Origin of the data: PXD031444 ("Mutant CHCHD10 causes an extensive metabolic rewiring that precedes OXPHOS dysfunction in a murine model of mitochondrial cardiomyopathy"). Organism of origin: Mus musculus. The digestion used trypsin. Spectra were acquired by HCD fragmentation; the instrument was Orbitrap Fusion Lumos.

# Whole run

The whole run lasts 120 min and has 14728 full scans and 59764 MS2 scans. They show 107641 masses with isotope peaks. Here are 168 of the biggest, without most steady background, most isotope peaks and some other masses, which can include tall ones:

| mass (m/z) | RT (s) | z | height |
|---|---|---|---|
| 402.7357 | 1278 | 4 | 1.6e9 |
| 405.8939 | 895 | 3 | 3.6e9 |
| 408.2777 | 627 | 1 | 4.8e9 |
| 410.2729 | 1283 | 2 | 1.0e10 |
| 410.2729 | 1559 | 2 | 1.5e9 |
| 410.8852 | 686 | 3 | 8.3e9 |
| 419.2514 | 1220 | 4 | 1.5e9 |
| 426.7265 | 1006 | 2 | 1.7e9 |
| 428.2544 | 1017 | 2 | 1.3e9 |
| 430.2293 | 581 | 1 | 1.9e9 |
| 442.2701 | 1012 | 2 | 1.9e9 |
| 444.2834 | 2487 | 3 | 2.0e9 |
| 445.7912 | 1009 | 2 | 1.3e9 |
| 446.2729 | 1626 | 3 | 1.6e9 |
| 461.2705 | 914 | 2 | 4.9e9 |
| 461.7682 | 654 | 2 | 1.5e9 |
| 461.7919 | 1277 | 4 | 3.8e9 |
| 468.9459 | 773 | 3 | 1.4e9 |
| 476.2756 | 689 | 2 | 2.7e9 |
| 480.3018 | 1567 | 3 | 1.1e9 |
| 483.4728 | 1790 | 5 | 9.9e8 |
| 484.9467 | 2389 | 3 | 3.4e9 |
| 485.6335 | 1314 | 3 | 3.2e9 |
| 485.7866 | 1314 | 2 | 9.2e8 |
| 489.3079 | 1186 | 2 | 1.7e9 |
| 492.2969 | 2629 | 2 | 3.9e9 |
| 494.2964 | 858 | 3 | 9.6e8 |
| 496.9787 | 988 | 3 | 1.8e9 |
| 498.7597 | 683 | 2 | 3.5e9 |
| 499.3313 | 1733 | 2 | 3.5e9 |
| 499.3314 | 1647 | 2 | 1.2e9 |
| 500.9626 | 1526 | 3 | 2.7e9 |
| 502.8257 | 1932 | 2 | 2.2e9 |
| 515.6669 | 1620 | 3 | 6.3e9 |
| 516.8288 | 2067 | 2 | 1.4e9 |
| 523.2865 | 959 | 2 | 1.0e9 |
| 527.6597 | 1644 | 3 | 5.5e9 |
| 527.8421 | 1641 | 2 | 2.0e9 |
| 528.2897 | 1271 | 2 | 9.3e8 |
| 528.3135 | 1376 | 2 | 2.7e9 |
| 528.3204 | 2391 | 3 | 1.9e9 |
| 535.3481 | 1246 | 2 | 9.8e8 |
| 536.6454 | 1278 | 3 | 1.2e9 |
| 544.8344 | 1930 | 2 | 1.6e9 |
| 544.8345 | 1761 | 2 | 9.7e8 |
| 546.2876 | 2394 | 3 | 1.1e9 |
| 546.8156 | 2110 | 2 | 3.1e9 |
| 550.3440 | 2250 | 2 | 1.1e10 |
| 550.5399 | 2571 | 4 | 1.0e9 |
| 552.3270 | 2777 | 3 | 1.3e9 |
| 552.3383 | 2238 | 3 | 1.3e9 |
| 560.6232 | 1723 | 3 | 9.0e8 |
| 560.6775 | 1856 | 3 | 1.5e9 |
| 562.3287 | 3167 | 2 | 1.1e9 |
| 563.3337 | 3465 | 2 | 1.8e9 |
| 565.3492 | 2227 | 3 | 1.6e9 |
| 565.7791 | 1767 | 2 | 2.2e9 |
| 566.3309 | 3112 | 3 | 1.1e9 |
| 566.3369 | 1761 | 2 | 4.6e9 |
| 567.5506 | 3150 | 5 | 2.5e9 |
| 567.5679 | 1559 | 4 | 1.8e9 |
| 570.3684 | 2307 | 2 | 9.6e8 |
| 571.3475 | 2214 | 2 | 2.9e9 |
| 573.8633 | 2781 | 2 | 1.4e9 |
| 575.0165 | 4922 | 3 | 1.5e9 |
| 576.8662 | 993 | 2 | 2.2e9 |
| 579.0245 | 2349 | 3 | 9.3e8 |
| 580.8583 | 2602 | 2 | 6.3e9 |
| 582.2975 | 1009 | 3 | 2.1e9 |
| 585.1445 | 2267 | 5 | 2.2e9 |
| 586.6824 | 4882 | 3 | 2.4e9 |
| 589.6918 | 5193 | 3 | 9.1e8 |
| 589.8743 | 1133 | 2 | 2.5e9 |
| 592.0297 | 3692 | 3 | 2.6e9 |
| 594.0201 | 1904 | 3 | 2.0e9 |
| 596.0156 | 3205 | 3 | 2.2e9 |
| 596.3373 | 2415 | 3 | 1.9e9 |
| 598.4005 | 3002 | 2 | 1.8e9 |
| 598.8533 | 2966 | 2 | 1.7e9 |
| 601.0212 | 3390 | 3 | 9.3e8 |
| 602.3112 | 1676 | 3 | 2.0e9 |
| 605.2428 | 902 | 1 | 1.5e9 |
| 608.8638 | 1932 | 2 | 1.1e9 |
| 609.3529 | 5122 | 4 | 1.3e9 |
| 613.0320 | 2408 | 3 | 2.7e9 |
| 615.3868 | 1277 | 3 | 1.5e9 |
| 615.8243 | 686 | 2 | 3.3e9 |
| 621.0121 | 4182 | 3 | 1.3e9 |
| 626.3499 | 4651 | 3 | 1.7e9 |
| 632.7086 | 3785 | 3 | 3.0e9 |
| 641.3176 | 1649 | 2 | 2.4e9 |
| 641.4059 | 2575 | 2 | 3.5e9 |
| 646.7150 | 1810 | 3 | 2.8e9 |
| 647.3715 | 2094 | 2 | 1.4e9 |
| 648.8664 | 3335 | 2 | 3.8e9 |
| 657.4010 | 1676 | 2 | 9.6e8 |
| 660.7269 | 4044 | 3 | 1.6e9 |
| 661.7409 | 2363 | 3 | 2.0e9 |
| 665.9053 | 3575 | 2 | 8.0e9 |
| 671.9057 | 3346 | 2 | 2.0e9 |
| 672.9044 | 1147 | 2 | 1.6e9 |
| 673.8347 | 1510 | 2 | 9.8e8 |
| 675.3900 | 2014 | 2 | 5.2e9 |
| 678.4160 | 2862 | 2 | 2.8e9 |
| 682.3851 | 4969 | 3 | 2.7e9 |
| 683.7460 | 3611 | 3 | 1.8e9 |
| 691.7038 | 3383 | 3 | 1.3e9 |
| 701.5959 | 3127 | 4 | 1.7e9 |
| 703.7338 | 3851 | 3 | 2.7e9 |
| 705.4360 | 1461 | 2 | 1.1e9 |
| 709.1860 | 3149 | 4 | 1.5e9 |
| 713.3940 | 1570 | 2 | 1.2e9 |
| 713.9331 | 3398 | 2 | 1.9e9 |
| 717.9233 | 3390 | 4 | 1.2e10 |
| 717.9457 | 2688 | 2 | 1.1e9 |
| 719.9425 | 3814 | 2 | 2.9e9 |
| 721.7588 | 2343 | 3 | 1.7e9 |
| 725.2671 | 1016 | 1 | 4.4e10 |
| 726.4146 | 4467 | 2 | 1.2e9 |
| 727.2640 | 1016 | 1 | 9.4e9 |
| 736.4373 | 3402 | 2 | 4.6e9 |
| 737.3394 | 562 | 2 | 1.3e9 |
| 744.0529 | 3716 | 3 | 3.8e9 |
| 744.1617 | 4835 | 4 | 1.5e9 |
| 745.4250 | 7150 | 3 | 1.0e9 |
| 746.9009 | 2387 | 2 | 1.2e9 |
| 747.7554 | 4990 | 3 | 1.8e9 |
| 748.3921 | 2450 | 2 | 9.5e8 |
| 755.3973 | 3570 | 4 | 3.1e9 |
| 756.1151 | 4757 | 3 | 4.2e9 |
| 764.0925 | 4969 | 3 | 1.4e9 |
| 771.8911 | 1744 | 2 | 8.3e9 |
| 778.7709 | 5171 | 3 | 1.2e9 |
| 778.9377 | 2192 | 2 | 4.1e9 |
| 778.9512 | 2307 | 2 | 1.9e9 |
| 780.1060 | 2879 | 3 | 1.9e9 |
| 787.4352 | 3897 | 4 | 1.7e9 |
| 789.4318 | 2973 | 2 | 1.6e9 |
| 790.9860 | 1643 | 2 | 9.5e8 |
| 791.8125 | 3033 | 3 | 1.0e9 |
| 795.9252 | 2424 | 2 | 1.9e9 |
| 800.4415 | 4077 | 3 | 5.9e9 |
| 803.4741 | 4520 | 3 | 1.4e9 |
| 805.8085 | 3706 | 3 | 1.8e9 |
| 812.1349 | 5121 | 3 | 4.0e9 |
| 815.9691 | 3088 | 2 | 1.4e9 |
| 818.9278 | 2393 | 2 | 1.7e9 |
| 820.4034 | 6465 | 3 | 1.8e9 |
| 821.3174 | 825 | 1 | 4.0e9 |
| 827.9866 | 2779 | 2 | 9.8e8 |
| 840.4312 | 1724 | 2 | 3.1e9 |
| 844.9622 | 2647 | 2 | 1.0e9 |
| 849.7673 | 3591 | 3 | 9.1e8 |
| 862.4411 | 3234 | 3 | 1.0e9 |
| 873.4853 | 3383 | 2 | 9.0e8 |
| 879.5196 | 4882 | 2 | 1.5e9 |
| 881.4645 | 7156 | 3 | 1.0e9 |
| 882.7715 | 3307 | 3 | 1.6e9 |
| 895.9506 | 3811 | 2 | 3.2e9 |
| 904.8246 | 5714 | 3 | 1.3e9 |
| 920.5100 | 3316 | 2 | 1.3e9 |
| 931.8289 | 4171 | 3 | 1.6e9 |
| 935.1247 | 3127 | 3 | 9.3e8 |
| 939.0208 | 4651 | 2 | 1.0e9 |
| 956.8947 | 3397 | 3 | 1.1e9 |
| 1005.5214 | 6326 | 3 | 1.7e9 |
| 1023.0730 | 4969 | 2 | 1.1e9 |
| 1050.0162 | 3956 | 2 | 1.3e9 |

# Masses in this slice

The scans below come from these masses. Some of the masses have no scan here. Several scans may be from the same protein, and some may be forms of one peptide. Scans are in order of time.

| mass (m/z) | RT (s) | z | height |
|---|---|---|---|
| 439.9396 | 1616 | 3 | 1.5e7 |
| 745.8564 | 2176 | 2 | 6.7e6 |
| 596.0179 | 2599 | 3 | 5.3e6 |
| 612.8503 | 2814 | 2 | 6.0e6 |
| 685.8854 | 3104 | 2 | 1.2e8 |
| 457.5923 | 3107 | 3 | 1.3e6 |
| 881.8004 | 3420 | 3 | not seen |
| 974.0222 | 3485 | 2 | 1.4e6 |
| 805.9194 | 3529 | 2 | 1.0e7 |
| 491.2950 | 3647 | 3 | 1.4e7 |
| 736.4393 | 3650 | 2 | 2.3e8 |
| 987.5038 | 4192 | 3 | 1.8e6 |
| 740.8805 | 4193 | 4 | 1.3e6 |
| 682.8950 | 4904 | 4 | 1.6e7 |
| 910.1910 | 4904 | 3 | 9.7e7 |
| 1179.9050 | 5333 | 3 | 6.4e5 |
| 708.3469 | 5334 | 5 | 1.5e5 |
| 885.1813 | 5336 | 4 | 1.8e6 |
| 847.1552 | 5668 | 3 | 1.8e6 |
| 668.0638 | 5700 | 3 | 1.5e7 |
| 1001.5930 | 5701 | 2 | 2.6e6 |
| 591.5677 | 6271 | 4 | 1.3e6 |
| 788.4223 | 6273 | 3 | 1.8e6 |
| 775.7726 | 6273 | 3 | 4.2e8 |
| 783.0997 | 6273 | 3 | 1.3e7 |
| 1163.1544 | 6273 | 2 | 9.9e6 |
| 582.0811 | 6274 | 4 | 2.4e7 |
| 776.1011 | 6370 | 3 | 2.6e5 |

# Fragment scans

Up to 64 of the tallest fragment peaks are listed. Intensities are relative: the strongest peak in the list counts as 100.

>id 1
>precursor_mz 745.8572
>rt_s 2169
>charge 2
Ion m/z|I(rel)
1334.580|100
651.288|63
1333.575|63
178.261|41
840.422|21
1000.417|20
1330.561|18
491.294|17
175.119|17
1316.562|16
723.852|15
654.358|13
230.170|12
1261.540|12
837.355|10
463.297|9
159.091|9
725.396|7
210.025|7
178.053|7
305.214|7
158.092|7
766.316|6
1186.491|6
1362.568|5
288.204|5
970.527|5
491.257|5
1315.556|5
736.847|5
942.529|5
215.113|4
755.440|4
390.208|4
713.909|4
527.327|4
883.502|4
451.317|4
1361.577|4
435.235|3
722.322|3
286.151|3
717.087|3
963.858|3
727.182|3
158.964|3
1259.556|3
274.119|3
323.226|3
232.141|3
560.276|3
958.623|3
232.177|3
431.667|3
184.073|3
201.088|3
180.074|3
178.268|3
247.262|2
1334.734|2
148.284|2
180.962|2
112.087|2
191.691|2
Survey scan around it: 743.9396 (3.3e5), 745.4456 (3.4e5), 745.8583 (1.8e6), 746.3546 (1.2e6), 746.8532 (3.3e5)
Likeliest peptide: [TMTpro]-WYADC[Carbamidomethyl]TSAGR
Reliability: firm
From: Macrophage mannose receptor 1 (Mrc1, Q61830)
Peak labels: immonium R-NH3 (112.087) | y1-NH3+ (158.092) | immonium W (159.091) | y1+ (175.119) | y2-NH3+ (215.113) | y2+ (232.141) | y3-NH3+ (286.151) | intact tag (305.214) | y4+ (390.208) | a1+ (463.297) | y5+ (491.257) | b1+ (491.294) | y6+ (651.288) | b2+ (654.358) | b3+ (725.396) | p-H2O++ (736.847) | y7+ (766.316) | y8+ (837.355) | b4+ (840.422) | y9+ (1000.417)

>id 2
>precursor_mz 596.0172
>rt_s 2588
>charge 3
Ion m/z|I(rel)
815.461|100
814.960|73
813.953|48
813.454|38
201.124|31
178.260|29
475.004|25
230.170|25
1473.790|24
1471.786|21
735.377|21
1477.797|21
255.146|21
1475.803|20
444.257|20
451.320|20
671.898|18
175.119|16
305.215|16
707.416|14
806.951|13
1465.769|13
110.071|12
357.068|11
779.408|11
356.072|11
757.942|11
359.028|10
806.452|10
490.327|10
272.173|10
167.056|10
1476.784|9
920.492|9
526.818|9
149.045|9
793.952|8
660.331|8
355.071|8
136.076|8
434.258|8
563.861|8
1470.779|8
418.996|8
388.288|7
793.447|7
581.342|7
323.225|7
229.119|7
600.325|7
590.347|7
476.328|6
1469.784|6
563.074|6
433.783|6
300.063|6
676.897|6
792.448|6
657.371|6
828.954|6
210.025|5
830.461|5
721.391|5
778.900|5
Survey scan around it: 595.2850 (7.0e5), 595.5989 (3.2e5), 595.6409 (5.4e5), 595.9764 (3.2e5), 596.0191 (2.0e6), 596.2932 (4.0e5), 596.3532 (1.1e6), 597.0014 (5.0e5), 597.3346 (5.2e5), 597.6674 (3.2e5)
Likeliest peptide: [TMTpro]-EK[TMTpro]IFSEATPR
Reliability: firm
From: NAD-dependent protein deacetylase sirtuin-2 (Sirt2, Q8VDQ8)
Peak labels: y1+ (175.119) | y2-NH3+ (255.146) | y2+ (272.173) | intact tag (305.215) | b2++ (433.783) | b1+ (434.258) | y4+ (444.257) | b3++ (490.327) | b4++ (563.861) | p-NH3+++ (590.347) | y6+ (660.331) | b6++ (671.898) | y9++ (676.897) | b7++ (707.416) | b8++ (757.942) | y8+ (920.492)

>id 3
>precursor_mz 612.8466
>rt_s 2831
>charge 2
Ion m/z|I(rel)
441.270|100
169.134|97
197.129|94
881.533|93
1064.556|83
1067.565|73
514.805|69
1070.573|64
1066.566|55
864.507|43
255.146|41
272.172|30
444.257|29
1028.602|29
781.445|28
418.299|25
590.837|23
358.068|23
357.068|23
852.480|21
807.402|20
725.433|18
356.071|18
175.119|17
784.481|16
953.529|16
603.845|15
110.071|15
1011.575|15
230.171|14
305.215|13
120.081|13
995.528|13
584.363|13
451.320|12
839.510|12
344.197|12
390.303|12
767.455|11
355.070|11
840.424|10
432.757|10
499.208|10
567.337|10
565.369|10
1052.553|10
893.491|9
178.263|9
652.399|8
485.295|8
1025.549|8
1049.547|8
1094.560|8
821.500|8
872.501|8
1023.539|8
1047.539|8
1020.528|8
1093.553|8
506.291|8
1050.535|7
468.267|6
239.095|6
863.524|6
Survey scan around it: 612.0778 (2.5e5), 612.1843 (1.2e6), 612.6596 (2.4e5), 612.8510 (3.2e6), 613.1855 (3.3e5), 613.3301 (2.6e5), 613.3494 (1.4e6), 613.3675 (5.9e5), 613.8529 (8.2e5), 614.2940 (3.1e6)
Compared with scan 2, the neutral mass is about 561.35 Da lighter. Shared peaks include scan 2's y1+, y2+ and y4+.
Likeliest peptide: [TMTpro]-IFSEATPR
Reliability: good
From: NAD-dependent protein deacetylase sirtuin-2 (Sirt2, Q8VDQ8)
Peak labels: immonium F (120.081) | y1+ (175.119) | y2-NH3+ (255.146) | y2+ (272.172) | intact tag (305.215) | a1+ (390.303) | b1+ (418.299) | y4+ (444.257) | b2+ (565.369) | p-H2O++ (603.845) | b3+ (652.399) | b4+ (781.445) | y7+ (807.402) | b5+ (852.480) | b6+ (953.529)

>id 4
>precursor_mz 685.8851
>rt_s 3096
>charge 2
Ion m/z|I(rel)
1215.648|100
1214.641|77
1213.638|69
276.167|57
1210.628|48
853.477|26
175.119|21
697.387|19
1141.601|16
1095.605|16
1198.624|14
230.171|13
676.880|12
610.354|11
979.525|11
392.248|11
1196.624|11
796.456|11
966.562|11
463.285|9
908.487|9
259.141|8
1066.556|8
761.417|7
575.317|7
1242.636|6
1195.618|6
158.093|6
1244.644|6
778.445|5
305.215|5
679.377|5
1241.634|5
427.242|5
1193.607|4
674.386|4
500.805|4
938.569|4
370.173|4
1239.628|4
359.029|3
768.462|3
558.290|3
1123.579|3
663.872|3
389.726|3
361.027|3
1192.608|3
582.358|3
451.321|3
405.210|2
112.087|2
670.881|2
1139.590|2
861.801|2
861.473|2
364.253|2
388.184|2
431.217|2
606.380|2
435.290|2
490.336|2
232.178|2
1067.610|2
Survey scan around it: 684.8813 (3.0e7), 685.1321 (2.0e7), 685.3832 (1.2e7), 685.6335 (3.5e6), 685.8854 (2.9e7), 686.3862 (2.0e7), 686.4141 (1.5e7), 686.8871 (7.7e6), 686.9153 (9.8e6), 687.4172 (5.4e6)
Likeliest peptide: [TMTpro]-SAFSVGLETR
Reliability: firm
From: Adiponectin (Adipoq, Q60994)
Peak labels: immonium R-NH3 (112.087) | y1-NH3+ (158.093) | y1+ (175.119) | y2-NH3+ (259.141) | y2+ (276.167) | intact tag (305.215) | a1+ (364.253) | y3-NH3+ (388.184) | b1+ (392.248) | y3+ (405.210) | a2+ (435.290) | b2+ (463.285) | y5-NH3+ (558.290) | y5+ (575.317) | a3+ (582.358) | b3+ (610.354) | y6+ (674.386) | p-H2O++ (676.880) | b4-H2O+ (679.377) | b4+ (697.387) | y7+ (761.417) | a5+ (768.462) | b5-H2O+ (778.445) | b5+ (796.456) | b6+ (853.477) | y8+ (908.487) | a7+ (938.569) | b7+ (966.562) | y9+ (979.525) | a8+ (1067.610) | b8+ (1095.605)

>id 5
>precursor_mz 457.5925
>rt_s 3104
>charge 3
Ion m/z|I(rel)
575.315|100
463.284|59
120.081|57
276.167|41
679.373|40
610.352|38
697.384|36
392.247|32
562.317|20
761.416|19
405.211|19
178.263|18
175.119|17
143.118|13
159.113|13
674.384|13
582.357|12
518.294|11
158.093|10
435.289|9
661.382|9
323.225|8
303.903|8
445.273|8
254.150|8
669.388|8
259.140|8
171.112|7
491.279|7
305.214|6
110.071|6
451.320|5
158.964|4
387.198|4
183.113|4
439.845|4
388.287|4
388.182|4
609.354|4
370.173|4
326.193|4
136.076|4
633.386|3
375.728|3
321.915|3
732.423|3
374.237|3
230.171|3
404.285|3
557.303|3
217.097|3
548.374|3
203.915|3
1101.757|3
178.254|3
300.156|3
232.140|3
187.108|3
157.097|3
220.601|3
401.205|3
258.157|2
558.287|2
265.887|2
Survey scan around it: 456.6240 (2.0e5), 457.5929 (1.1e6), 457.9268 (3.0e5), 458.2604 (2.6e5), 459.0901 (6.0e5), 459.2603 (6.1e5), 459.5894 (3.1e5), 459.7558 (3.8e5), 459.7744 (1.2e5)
Same neutral mass as scan 4, at another charge and at about the same time. Shared peaks include that scan's b3+, b4+, y1+, y2+, y3+, y5+, y6+ and y7+.
Likeliest peptide: [TMTpro]-SAFSVGLETR
Reliability: firm
From: Adiponectin (Adipoq, Q60994)
Peak labels: immonium F (120.081) | internal GL-CO (143.118) | internal VG (157.097) | y1-NH3+ (158.093) | internal SV-CO (159.113) | internal GL (171.112) | y1+ (175.119) | internal SV (187.108) | y2-H2O+ (258.157) | y2-NH3+ (259.140) | y2+ (276.167) | internal GLE (300.156) | intact tag (305.214) | y3-H2O+ (387.198) | y3-NH3+ (388.182) | b1+ (392.247) | internal GLET (401.205) | y3+ (405.211) | a2+ (435.289) | b2-H2O+ (445.273) | b2+ (463.284) | y4+ (518.294) | y5-H2O+ (557.303) | y5-NH3+ (558.287) | y5+ (575.315) | a3+ (582.357) | b3+ (610.352) | a4+ (669.388) | y6+ (674.384) | b4-H2O+ (679.373) | b4+ (697.384) | y7+ (761.416)

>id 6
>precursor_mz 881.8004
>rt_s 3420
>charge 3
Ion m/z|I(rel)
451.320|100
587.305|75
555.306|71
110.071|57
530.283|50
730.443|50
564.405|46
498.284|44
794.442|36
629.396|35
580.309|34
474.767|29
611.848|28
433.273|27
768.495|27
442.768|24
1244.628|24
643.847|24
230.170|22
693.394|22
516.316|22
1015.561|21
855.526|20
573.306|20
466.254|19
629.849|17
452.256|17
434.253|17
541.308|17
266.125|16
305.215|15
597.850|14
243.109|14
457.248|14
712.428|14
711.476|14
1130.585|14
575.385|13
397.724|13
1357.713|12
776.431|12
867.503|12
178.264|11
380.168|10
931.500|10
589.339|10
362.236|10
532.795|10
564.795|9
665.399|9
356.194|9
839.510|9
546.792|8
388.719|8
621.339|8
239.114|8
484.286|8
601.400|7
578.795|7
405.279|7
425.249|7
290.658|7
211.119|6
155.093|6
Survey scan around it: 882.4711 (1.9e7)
Likeliest peptide: [TMTpro]-GAM[Oxidation]ITHQNIINDC[Carbamidomethyl]SGFIK[TMTpro]
Reliability: firm
From: Long-chain-fatty-acid--CoA ligase 1 (Acsl1, P41216)
Peak labels: immonium H (110.071) | internal TH-CO (211.119) | internal TH (239.114) | internal QN (243.109) | internal HQ (266.125) | intact tag (305.215) | internal QNI (356.194) | b1+ (362.236) | internal HQN (380.168) | a2+ (405.279) | b2+ (433.273) | y1+ (451.320) | b6-H2O++ (457.248) | b6++ (466.254) | b7++ (530.283) | y2+ (564.405) | b8-NH3++ (578.795) | b3+ (580.309) | b8++ (587.305) | b4-CH4SO+ (629.396) | b9++ (643.847) | a4+ (665.399) | b4+ (693.394) | y3+ (711.476) | b5-CH4SO+ (730.443) | y4+ (768.495) | b5-H2O+ (776.431) | b5+ (794.442) | y5+ (855.526) | b6-CH4SO+ (867.503) | b6+ (931.500) | y6+ (1015.561) | y7+ (1130.585) | y8+ (1244.628) | y9+ (1357.713)

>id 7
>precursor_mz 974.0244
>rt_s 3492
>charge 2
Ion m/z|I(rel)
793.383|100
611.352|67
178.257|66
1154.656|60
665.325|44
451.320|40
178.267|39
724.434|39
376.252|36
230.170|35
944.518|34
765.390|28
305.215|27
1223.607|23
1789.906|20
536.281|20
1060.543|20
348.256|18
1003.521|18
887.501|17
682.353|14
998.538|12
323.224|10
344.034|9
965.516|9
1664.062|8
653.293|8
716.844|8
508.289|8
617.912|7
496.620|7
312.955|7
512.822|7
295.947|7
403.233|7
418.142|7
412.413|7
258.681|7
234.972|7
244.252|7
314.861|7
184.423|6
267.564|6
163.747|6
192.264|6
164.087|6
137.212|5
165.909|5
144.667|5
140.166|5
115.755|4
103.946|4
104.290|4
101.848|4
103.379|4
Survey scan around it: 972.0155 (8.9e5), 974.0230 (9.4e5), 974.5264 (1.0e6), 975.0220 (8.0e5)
Likeliest peptide: [TMTpro]-AC[Carbamidomethyl]EQPLGYIC[Carbamidomethyl]K[TMTpro]
Reliability: firm
From: Macrophage mannose receptor 1 (Mrc1, Q61830)
Peak labels: intact tag (305.215) | a1+ (348.256) | b1+ (376.252) | internal C[Carbamidomethyl]EQ (418.142) | y1+ (451.320) | a2+ (508.289) | b2+ (536.281) | y2+ (611.352) | b3+ (665.325) | y3+ (724.434) | a4+ (765.390) | b4+ (793.383) | y4+ (887.501) | y5+ (944.518) | p-NH3++ (965.516) | b6+ (1003.521) | b7+ (1060.543) | y7+ (1154.656) | b8+ (1223.607)

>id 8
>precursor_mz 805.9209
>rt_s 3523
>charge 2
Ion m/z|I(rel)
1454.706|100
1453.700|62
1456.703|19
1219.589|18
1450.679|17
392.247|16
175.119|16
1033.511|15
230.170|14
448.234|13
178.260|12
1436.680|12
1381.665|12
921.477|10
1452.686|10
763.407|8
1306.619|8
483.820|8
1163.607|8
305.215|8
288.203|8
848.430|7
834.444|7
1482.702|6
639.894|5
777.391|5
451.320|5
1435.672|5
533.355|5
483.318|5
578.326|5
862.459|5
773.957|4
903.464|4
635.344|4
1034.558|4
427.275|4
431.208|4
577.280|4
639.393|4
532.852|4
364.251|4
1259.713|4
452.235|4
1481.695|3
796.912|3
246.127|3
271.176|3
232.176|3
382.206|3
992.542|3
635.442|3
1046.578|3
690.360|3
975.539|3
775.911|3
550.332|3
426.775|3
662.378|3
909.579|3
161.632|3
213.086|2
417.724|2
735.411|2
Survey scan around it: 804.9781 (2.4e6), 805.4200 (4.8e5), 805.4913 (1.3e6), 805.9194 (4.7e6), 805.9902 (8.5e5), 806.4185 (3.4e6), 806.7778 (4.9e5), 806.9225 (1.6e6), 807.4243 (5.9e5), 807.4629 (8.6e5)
Likeliest peptide: [TMTpro]-SWGQASLEC[Carbamidomethyl]LR
Reliability: firm
From: Macrophage mannose receptor 1 (Mrc1, Q61830)
Peak labels: y1+ (175.119) | y2-NH3+ (271.176) | y2+ (288.203) | intact tag (305.215) | a1+ (364.251) | b1+ (392.247) | y3-NH3+ (431.208) | y3+ (448.234) | a2+ (550.332) | y4+ (577.280) | b2+ (578.326) | b3+ (635.344) | y5+ (690.360) | a4+ (735.411) | b4+ (763.407) | y6+ (777.391) | p-H2O++ (796.912) | b5+ (834.444) | y7+ (848.430) | b6-H2O+ (903.464) | b6+ (921.477) | y9+ (1033.511) | b7+ (1034.558) | b8+ (1163.607) | y10+ (1219.589)

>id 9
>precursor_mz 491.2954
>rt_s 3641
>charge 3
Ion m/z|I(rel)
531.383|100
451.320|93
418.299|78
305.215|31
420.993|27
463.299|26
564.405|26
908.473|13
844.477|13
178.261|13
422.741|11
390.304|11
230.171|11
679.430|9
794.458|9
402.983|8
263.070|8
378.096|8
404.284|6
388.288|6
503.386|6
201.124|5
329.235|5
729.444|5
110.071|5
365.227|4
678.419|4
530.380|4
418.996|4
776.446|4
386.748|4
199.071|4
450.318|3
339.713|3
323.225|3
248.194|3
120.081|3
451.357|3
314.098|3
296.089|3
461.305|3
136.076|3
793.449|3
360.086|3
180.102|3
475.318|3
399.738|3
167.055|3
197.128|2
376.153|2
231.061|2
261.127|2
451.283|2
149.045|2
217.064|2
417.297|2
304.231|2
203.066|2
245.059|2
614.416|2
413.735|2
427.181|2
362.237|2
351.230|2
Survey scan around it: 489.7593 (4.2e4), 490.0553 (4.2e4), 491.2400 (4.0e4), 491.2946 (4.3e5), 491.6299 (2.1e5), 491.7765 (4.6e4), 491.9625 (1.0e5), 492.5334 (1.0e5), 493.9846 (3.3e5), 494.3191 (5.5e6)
Likeliest peptide: [TMTpro]-LLM[Oxidation]DDLK[TMTpro]
Reliability: firm
From: Long-chain-fatty-acid--CoA ligase 1 (Acsl1, P41216)
Peak labels: internal DD-CO (203.066) | internal DD (231.061) | internal LM[Oxidation] (261.127) | internal M[Oxidation]D (263.070) | intact tag (305.215) | internal LM[Oxidation]D (376.153) | internal M[Oxidation]DD (378.096) | a1+ (390.304) | b1+ (418.299) | y1+ (451.320) | a2+ (503.386) | b2+ (531.383) | y2+ (564.405) | b3-CH4SO+ (614.416) | b3+ (678.419) | y3+ (679.430) | b4-CH4SO+ (729.444) | y4-H2O+ (776.446) | b4+ (793.449) | y4+ (794.458) | b5-CH4SO+ (844.477) | b5+ (908.473)

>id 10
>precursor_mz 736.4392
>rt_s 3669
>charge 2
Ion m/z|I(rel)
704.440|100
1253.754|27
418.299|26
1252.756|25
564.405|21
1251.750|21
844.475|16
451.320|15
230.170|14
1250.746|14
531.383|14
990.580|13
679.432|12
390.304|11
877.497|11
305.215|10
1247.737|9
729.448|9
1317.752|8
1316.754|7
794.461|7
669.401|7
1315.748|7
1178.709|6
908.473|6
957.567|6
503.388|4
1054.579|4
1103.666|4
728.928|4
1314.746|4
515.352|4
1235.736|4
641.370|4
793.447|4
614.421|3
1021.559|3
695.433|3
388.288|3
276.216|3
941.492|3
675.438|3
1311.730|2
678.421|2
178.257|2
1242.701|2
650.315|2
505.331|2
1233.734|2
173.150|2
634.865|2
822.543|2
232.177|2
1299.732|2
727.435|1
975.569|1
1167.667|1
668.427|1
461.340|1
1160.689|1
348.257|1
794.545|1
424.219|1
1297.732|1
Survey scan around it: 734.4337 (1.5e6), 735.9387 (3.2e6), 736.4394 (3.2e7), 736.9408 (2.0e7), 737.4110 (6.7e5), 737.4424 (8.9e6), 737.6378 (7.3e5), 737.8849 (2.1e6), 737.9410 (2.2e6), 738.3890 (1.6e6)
The same neutral mass as scan 9, in a different charge state and at about the same time. The peaks in common include scan 9's b2+, b3+, b4+, b5+, y1+, y2+, y3+ and y4+.
Likeliest peptide: [TMTpro]-LLM[Oxidation]DDLK[TMTpro]
Reliability: firm
From: Long-chain-fatty-acid--CoA ligase 1 (Acsl1, P41216)
Peak labels: intact tag (305.215) | a1+ (390.304) | b1+ (418.299) | y1+ (451.320) | a2+ (503.388) | b2+ (531.383) | y2+ (564.405) | b3-CH4SO+ (614.421) | b3+ (678.421) | y3+ (679.432) | p-CH4SO++ (704.440) | p-H2O++ (727.435) | b4-CH4SO+ (729.448) | b4+ (793.447) | y4+ (794.461) | b5-CH4SO+ (844.475) | y5-CH4SO+ (877.497) | b5+ (908.473) | y5+ (941.492) | y6-CH4SO+ (990.580) | b6+ (1021.559) | y6+ (1054.579)

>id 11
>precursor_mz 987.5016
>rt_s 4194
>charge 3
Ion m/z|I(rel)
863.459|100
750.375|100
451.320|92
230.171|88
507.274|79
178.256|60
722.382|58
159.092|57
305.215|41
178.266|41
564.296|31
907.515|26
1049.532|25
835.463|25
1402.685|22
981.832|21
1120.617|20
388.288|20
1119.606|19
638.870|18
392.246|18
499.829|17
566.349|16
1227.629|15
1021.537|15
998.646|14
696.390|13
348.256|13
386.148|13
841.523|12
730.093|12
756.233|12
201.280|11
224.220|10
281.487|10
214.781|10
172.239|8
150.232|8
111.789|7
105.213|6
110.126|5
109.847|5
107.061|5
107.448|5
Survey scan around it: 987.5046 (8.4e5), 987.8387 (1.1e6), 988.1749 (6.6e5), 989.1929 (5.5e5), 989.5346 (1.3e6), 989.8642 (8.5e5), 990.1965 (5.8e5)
Likeliest peptide: [TMTpro]-SDGWLWC[Carbamidomethyl]GTTTDYDK[TMTpro]DK[TMTpro]
Reliability: firm
From: Macrophage mannose receptor 1 (Mrc1, Q61830)
Peak labels: immonium W (159.092) | intact tag (305.215) | b1+ (392.246) | y1+ (451.320) | y3++ (499.829) | b2+ (507.274) | b3+ (564.296) | y2+ (566.349) | y5++ (638.870) | y6++ (696.390) | a4+ (722.382) | b4+ (750.375) | a5+ (835.463) | b5+ (863.459) | p-NH3+++ (981.832) | y3+ (998.646) | a6+ (1021.537) | b6+ (1049.532) | y15++ (1227.629)

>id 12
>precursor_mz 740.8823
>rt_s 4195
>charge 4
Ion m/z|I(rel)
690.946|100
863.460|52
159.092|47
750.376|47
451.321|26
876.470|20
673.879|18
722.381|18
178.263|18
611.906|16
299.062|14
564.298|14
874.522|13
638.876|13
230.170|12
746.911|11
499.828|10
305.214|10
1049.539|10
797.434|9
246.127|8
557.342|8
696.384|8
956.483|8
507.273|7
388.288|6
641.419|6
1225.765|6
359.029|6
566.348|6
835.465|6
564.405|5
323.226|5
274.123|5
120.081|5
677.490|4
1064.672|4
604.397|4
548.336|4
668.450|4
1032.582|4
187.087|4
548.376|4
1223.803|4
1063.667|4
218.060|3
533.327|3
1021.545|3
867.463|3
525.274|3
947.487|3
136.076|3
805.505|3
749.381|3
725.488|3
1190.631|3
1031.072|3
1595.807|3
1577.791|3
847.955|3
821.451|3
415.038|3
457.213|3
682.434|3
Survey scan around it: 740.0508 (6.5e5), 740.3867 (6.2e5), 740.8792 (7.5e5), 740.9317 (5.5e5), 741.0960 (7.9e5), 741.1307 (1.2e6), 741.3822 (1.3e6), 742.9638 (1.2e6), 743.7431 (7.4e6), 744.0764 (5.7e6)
The same neutral mass as scan 11, at another charge and at about the same time. The peaks in common include that scan's b4+, b5+, b6+, y1+, y2+, y3++, y5++ and y6++.
Likeliest peptide: [TMTpro]-SDGWLWC[Carbamidomethyl]GTTTDYDK[TMTpro]DK[TMTpro]
Reliability: firm
From: Macrophage mannose receptor 1 (Mrc1, Q61830)
Peak labels: immonium Y (136.076) | immonium W (159.092) | internal C[Carbamidomethyl]G (218.060) | intact tag (305.214) | y1+ (451.321) | y3++ (499.828) | b2+ (507.273) | y2-H2O+ (548.336) | y4++ (557.342) | b3+ (564.298) | y2+ (566.348) | y5++ (638.876) | y6++ (696.384) | a4+ (722.381) | y7++ (746.911) | b4+ (750.376) | y8++ (797.434) | a5+ (835.465) | y9++ (847.955) | b5+ (863.460) | y10-H2O++ (867.463) | y10++ (876.470) | y11-H2O++ (947.487) | y11++ (956.483) | a6+ (1021.545) | b6+ (1049.539)

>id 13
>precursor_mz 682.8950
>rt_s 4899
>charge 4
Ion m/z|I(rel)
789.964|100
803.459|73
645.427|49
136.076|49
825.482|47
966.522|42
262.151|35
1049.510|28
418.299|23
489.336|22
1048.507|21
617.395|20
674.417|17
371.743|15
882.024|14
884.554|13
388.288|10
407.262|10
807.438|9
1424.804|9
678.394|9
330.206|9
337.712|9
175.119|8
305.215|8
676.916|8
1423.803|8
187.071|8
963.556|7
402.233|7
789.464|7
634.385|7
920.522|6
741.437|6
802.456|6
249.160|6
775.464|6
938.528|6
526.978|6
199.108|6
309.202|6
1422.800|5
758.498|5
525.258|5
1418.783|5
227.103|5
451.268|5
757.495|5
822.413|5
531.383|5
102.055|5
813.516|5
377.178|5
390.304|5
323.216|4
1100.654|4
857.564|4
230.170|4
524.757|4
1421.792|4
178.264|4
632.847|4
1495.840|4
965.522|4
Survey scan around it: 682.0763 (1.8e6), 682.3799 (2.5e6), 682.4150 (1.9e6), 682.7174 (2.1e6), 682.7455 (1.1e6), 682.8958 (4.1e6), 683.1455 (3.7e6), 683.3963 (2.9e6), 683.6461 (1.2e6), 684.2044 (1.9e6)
Likeliest peptide: [TMTpro]-LAQGEYIAPEK[TMTpro]IENIYLR
Reliability: firm
From: Long-chain-fatty-acid--CoA ligase 1 (Acsl1, P41216)
Peak labels: immonium E (102.055) | immonium Y (136.076) | y1+ (175.119) | internal GE (187.071) | internal PE-CO (199.108) | internal PE (227.103) | intact tag (305.215) | a1+ (390.304) | b1+ (418.299) | y3+ (451.268) | b2+ (489.336) | y10+++ (526.978) | b3+ (617.395) | b4+ (674.417) | y8++ (676.916) | y5+ (678.394) | y9++ (741.437) | a5+ (775.464) | y10++ (789.964) | b5+ (803.459) | y6+ (807.438) | y11++ (825.482) | y12++ (882.024) | y7+ (920.522) | a6+ (938.528) | y13++ (963.556) | b6+ (966.522)

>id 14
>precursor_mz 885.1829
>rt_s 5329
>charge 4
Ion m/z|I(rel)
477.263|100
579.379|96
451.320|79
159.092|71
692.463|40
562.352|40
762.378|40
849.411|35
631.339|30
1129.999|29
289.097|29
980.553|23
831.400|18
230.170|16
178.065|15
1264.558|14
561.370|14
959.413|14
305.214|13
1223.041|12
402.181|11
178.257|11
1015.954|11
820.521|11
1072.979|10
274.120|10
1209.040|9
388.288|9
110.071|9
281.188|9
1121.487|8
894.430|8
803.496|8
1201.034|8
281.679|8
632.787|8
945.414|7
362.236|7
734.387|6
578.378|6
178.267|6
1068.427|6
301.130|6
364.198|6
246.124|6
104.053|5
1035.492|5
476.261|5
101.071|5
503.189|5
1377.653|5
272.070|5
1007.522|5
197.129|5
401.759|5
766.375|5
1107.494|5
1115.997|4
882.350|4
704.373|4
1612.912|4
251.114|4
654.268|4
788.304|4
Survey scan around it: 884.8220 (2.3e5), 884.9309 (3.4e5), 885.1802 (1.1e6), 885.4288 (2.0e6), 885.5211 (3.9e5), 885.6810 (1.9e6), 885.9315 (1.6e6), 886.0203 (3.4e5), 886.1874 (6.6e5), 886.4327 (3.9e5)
Likeliest peptide: [TMTpro]-GDPGMSWNDINC[Carbamidomethyl]EHLNNWIC[Carbamidomethyl]QIQK[TMTpro]
Reliability: firm
From: Macrophage mannose receptor 1 (Mrc1, Q61830)
Peak labels: immonium Q (101.071) | immonium M (104.053) | immonium H (110.071) | immonium W (159.092) | internal SW-CO (246.124) | internal SW (274.120) | y2-NH3++ (281.679) | internal C[Carbamidomethyl]Q (289.097) | internal WN (301.130) | intact tag (305.214) | b1+ (362.236) | internal IC[Carbamidomethyl]Q (402.181) | y1+ (451.320) | b2+ (477.263) | internal SWND (503.189) | y2-H2O+ (561.370) | y2-NH3+ (562.352) | y2+ (579.379) | b4+ (631.339) | y3+ (692.463) | a5+ (734.387) | b5+ (762.378) | y4-NH3+ (803.496) | y4+ (820.521) | b6-H2O+ (831.400) | b6+ (849.411) | b14++ (959.413) | y5+ (980.553) | b15++ (1015.954) | b7+ (1035.492) | b16++ (1072.979) | b17-NH3++ (1121.487) | b17++ (1129.999) | b18++ (1223.041) | b9+ (1264.558) | b10+ (1377.653)

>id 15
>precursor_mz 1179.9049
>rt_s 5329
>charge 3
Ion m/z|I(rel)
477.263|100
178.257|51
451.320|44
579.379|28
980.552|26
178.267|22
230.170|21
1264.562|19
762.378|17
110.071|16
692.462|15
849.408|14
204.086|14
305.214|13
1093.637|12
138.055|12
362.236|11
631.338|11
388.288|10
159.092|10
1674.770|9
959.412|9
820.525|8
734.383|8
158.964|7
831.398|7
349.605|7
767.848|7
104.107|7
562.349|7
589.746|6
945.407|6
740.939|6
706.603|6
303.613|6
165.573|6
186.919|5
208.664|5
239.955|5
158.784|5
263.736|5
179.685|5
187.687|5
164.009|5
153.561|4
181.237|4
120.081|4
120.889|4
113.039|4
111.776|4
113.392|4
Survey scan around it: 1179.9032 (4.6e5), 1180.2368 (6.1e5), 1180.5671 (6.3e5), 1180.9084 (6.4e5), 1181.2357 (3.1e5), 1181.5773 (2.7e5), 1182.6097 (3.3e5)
The same neutral mass as scan 14, in a different charge state and at about the same time. Shared peaks include that scan's b6+, b9+, b14++, y1+, y2+, y3+, y4+ and y5+.
Likeliest peptide: [TMTpro]-GDPGMSWNDINC[Carbamidomethyl]EHLNNWIC[Carbamidomethyl]QIQK[TMTpro]
Reliability: firm
From: Macrophage mannose receptor 1 (Mrc1, Q61830)
Peak labels: immonium H (110.071) | immonium W (159.092) | intact tag (305.214) | b1+ (362.236) | y1+ (451.320) | b2+ (477.263) | y2-NH3+ (562.349) | y2+ (579.379) | b4+ (631.338) | y3+ (692.462) | a5+ (734.383) | b5+ (762.378) | y4+ (820.525) | b6-H2O+ (831.398) | b6+ (849.408) | b14++ (959.412) | y5+ (980.552) | y6+ (1093.637) | b9+ (1264.562)

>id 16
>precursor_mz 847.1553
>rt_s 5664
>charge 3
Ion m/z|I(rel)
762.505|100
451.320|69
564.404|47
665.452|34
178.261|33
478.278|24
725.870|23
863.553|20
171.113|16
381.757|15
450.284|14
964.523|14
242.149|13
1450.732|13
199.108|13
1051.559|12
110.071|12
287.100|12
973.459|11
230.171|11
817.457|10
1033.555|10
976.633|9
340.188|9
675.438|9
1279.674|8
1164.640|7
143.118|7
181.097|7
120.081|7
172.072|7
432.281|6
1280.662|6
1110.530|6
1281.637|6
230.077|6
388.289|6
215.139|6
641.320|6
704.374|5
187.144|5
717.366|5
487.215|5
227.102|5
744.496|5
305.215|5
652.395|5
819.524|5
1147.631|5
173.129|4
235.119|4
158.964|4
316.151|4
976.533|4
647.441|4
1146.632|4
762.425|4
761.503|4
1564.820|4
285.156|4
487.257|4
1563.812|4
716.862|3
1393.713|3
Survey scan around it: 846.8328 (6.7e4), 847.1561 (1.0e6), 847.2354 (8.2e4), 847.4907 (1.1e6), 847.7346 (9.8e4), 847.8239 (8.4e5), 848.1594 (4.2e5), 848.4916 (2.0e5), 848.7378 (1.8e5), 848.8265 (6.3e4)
Likeliest peptide: GIAVHPELFSIDNGLLTPTLK[TMTpro]
Reliability: firm
From: Long-chain-fatty-acid--CoA ligase 1 (Acsl1, P41216)
Peak labels: immonium H (110.071) | immonium F (120.081) | a2+ (143.118) | b2+ (171.113) | internal NG (172.072) | internal TP-H2O (181.097) | internal LT-CO (187.144) | internal TP (199.108) | internal LT (215.139) | internal PE (227.102) | internal DN (230.077) | internal HP (235.119) | b3+ (242.149) | internal NGL (285.156) | internal DNG (287.100) | intact tag (305.215) | internal SID (316.151) | internal PEL (340.188) | y4++ (381.757) | y5++ (432.281) | a5+ (450.284) | y1+ (451.320) | b5+ (478.278) | internal PELF (487.257) | y2+ (564.404) | y3-H2O+ (647.441) | y3+ (665.452) | b7+ (704.374) | b14-H2O++ (716.862) | b14-H2O++ iso1 (717.366) | b14++ (725.870) | y4-H2O+ (744.496) | y4+ (762.505) | b8+ (817.457) | y5+ (863.553) | b9+ (964.523) | y6+ (976.633) | b10-H2O+ (1033.555) | b10+ (1051.559) | b11-H2O+ (1146.632) | b11-H2O+ iso1 (1147.631) | b11+ (1164.640) | b12+ (1279.674) | b13+ (1393.713) | b14+ (1450.732) | b15+ (1563.812) | b15+ iso1 (1564.820)

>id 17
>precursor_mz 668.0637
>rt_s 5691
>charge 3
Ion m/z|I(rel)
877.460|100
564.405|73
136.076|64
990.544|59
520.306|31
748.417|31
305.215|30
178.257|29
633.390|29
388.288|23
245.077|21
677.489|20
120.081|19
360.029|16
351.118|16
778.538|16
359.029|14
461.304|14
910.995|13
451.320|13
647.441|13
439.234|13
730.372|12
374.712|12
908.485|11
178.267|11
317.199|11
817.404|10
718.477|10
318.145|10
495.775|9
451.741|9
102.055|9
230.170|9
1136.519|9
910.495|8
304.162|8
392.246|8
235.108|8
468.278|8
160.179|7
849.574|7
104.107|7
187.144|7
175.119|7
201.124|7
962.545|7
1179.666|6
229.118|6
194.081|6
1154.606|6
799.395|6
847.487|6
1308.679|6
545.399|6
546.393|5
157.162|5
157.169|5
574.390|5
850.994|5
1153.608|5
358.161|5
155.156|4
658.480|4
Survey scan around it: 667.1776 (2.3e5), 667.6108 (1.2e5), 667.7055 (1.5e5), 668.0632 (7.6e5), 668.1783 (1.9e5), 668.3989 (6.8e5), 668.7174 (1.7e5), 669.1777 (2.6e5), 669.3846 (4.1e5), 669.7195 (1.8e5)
Likeliest peptide: [TMTpro]-SQIDELYATIK[TMTpro]I
Reliability: firm
From: Long-chain-fatty-acid--CoA ligase 1 (Acsl1, P41216)
Peak labels: immonium E (102.055) | immonium Y (136.076) | internal ID-CO (201.124) | internal ID (229.118) | internal YA (235.108) | internal DE (245.077) | intact tag (305.215) | internal IDE (358.161) | b1+ (392.246) | b2+ (520.306) | y2-H2O+ (546.393) | y2+ (564.405) | b3+ (633.390) | internal TIK[TMTpro] (647.441) | y3+ (677.489) | internal ATIK[TMTpro] (718.477) | b4+ (748.417) | y4+ (778.538) | y5+ (849.574) | b5+ (877.460) | a6+ (962.545) | b6+ (990.544) | b7+ (1153.608) | b7+ iso1 (1154.606)

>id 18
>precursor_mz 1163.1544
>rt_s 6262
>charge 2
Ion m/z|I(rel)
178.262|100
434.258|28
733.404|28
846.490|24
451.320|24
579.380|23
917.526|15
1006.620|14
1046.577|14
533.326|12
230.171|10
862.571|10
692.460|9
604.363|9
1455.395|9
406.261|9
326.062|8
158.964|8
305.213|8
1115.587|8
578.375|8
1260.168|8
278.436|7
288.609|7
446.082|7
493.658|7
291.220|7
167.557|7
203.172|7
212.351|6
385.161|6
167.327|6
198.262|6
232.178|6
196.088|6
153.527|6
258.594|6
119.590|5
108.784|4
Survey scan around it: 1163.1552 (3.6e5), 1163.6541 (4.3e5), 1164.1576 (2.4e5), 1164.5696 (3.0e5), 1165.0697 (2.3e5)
Likeliest peptide: [TMTpro]-EVAELAEC[Carbamidomethyl]IGSGLIQK[TMTpro]
Reliability: firm
From: Long-chain-fatty-acid--CoA ligase 1 (Acsl1, P41216)
Peak labels: intact tag (305.213) | a1+ (406.261) | b1+ (434.258) | y1+ (451.320) | b2+ (533.326) | y2+ (579.380) | b3+ (604.363) | y3+ (692.460) | b4+ (733.404) | b5+ (846.490) | y5+ (862.571) | b6+ (917.526) | y7+ (1006.620) | b7+ (1046.577)

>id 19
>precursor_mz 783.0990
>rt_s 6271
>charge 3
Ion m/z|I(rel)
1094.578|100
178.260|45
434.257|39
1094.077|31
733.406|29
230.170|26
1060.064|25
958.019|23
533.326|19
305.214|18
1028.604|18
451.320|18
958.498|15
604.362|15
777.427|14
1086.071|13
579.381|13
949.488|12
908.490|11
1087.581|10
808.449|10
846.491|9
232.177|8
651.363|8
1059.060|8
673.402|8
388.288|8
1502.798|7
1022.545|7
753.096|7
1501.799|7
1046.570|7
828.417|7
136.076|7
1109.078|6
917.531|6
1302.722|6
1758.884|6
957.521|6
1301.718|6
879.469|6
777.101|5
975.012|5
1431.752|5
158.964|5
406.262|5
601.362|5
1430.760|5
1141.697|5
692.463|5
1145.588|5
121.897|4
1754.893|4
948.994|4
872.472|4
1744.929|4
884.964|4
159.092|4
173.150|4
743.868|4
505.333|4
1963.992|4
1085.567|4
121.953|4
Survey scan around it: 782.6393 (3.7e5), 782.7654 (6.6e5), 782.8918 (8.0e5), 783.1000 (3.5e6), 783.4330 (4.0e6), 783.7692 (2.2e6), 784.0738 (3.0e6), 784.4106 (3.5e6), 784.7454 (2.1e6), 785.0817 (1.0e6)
Likeliest peptide: not identified

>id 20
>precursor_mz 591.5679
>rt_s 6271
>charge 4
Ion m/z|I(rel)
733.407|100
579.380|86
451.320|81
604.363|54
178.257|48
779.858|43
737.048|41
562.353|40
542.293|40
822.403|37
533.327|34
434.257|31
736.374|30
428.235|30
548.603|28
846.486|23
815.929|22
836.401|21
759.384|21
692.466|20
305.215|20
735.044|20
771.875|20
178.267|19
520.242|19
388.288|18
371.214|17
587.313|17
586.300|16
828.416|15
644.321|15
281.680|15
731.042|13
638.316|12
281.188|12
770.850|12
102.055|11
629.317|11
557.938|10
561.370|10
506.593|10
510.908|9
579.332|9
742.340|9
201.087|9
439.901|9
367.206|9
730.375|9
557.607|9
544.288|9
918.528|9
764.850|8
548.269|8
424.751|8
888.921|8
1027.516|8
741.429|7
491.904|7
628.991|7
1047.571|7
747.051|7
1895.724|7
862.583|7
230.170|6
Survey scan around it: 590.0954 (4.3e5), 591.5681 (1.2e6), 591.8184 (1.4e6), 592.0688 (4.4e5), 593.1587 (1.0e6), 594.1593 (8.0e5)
Compared with scan 18, the neutral mass is about 37.95 Da heavier. Shared peaks include that scan's b1+, b2+, b3+, b4+, b5+, y1+, y2+ and y3+.
Likeliest peptide: [TMTpro]-EVAELAEC[Carbamidomethyl]IGSGLIQK[TMTpro], carrying a calcium ion in place of two protons (+37.947 Da) at an undetermined site
Reliability: good
From: Long-chain-fatty-acid--CoA ligase 1 (Acsl1, P41216)
Peak labels: immonium E (102.055) | internal AE (201.087) | y2-NH3++ (281.680) | intact tag (305.215) | b1+ (434.257) | y1+ (451.320) | b2+ (533.327) | y2-H2O+ (561.370) | y2-NH3+ (562.353) | y2+ (579.380) | p-NH3++++ (587.313) | b3+ (604.363) | y3+ (692.466) | b4+ (733.407) | y11++ (759.384) | y12++ (815.929) | b5+ (846.486)

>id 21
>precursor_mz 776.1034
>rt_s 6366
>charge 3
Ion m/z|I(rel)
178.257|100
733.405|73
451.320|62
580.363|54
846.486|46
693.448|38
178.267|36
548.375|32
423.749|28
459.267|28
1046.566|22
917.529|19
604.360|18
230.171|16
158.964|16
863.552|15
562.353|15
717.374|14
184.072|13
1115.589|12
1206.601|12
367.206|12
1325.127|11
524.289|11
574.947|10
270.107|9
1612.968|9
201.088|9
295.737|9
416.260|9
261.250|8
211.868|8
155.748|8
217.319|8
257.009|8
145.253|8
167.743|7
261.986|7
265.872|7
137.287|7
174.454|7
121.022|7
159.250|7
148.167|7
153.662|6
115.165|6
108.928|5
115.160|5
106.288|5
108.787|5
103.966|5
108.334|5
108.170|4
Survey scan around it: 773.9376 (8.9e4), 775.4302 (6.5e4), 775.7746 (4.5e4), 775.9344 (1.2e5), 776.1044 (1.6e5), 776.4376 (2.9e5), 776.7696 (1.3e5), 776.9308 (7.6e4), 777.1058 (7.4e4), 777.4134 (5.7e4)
Relative to scan 18, the neutral mass is about 0.99 Da heavier. Shared peaks include scan 18's b3+, b4+, b5+, b6+, b7+ and y1+. Moved by the same mass: that scan's y2+ to 580.363, y3+ to 693.448, y5+ to 863.552.
Likeliest peptide: [TMTpro]-EVAELAEC[Carbamidomethyl]IGSGLIQ[Deamidated]K[TMTpro]
Reliability: firm
From: Long-chain-fatty-acid--CoA ligase 1 (Acsl1, P41216)
Peak labels: y1+ (451.320) | y2-H2O+ (562.353) | y2+ (580.363) | b3+ (604.360) | y3+ (693.448) | b4+ (733.405) | b5+ (846.486) | y5+ (863.552) | b6+ (917.529) | b7+ (1046.566) | b8+ (1206.601)

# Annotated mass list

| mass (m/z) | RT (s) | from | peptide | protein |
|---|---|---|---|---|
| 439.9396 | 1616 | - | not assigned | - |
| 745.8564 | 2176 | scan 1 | [TMTpro]-WYADC[Carbamidomethyl]TSAGR | Mrc1 |
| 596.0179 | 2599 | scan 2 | [TMTpro]-EK[TMTpro]IFSEATPR | Sirt2 |
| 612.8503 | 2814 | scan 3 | [TMTpro]-IFSEATPR | Sirt2 |
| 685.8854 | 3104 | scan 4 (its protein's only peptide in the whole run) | [TMTpro]-SAFSVGLETR | Adipoq (rests on one peptide) |
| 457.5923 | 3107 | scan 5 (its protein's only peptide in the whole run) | [TMTpro]-SAFSVGLETR | Adipoq (rests on one peptide) |
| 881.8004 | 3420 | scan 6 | [TMTpro]-GAM[Oxidation]ITHQNIINDC[Carbamidomethyl]SGFIK[TMTpro] | Acsl1 |
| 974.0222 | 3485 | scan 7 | [TMTpro]-AC[Carbamidomethyl]EQPLGYIC[Carbamidomethyl]K[TMTpro] | Mrc1 |
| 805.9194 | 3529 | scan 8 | [TMTpro]-SWGQASLEC[Carbamidomethyl]LR | Mrc1 |
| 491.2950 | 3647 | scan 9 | [TMTpro]-LLM[Oxidation]DDLK[TMTpro] | Acsl1 |
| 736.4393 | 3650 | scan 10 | [TMTpro]-LLM[Oxidation]DDLK[TMTpro] | Acsl1 |
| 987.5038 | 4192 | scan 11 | [TMTpro]-SDGWLWC[Carbamidomethyl]GTTTDYDK[TMTpro]DK[TMTpro] | Mrc1 |
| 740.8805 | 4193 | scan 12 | [TMTpro]-SDGWLWC[Carbamidomethyl]GTTTDYDK[TMTpro]DK[TMTpro] | Mrc1 |
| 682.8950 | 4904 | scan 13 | [TMTpro]-LAQGEYIAPEK[TMTpro]IENIYLR | Acsl1 |
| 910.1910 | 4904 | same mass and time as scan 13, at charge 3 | [TMTpro]-LAQGEYIAPEK[TMTpro]IENIYLR | Acsl1 |
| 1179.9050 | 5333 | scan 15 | [TMTpro]-GDPGMSWNDINC[Carbamidomethyl]EHLNNWIC[Carbamidomethyl]QIQK[TMTpro] | Mrc1 |
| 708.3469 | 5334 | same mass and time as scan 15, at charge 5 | [TMTpro]-GDPGMSWNDINC[Carbamidomethyl]EHLNNWIC[Carbamidomethyl]QIQK[TMTpro] | Mrc1 |
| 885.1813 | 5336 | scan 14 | [TMTpro]-GDPGMSWNDINC[Carbamidomethyl]EHLNNWIC[Carbamidomethyl]QIQK[TMTpro] | Mrc1 |
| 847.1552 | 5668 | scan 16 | GIAVHPELFSIDNGLLTPTLK[TMTpro] | Acsl1 |
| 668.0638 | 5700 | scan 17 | [TMTpro]-SQIDELYATIK[TMTpro]I | Acsl1 |
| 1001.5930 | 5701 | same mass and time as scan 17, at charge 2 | [TMTpro]-SQIDELYATIK[TMTpro]I | Acsl1 |
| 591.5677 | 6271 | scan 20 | [TMTpro]-EVAELAEC[Carbamidomethyl]IGSGLIQK[TMTpro], carrying a calcium ion in place of two protons (+37.947 Da) at an undetermined site | Acsl1 |
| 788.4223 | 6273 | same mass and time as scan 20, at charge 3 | [TMTpro]-EVAELAEC[Carbamidomethyl]IGSGLIQK[TMTpro], carrying a calcium ion in place of two protons (+37.947 Da) at an undetermined site | Acsl1 |
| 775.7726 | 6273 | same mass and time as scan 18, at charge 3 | [TMTpro]-EVAELAEC[Carbamidomethyl]IGSGLIQK[TMTpro] | Acsl1 |
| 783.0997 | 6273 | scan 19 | not assigned | - |
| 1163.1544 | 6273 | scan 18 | [TMTpro]-EVAELAEC[Carbamidomethyl]IGSGLIQK[TMTpro] | Acsl1 |
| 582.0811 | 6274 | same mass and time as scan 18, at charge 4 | [TMTpro]-EVAELAEC[Carbamidomethyl]IGSGLIQK[TMTpro] | Acsl1 |
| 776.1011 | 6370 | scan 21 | [TMTpro]-EVAELAEC[Carbamidomethyl]IGSGLIQ[Deamidated]K[TMTpro] | Acsl1 |

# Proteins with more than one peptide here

- Scans 1, 7, 8, 11, 12, 14 and 15: 5 peptides of Macrophage mannose receptor 1 (Mrc1, Q61830). These scans cover residues 178-204, 477-487, 758-781 and 1254-1264 of its 1456 residues.
- Scans 2 and 3: 2 peptides of NAD-dependent protein deacetylase sirtuin-2 (Sirt2, Q8VDQ8). These scans cover residues 211-220 of its 389 residues.
- Scans 6, 9, 10, 13, 16, 17, 18, 20 and 21: 6 peptides of Long-chain-fatty-acid--CoA ligase 1 (Acsl1, P41216). These scans cover residues 126-141, 286-303, 351-357, 563-580, 656-676 and 688-699 of its 699 residues.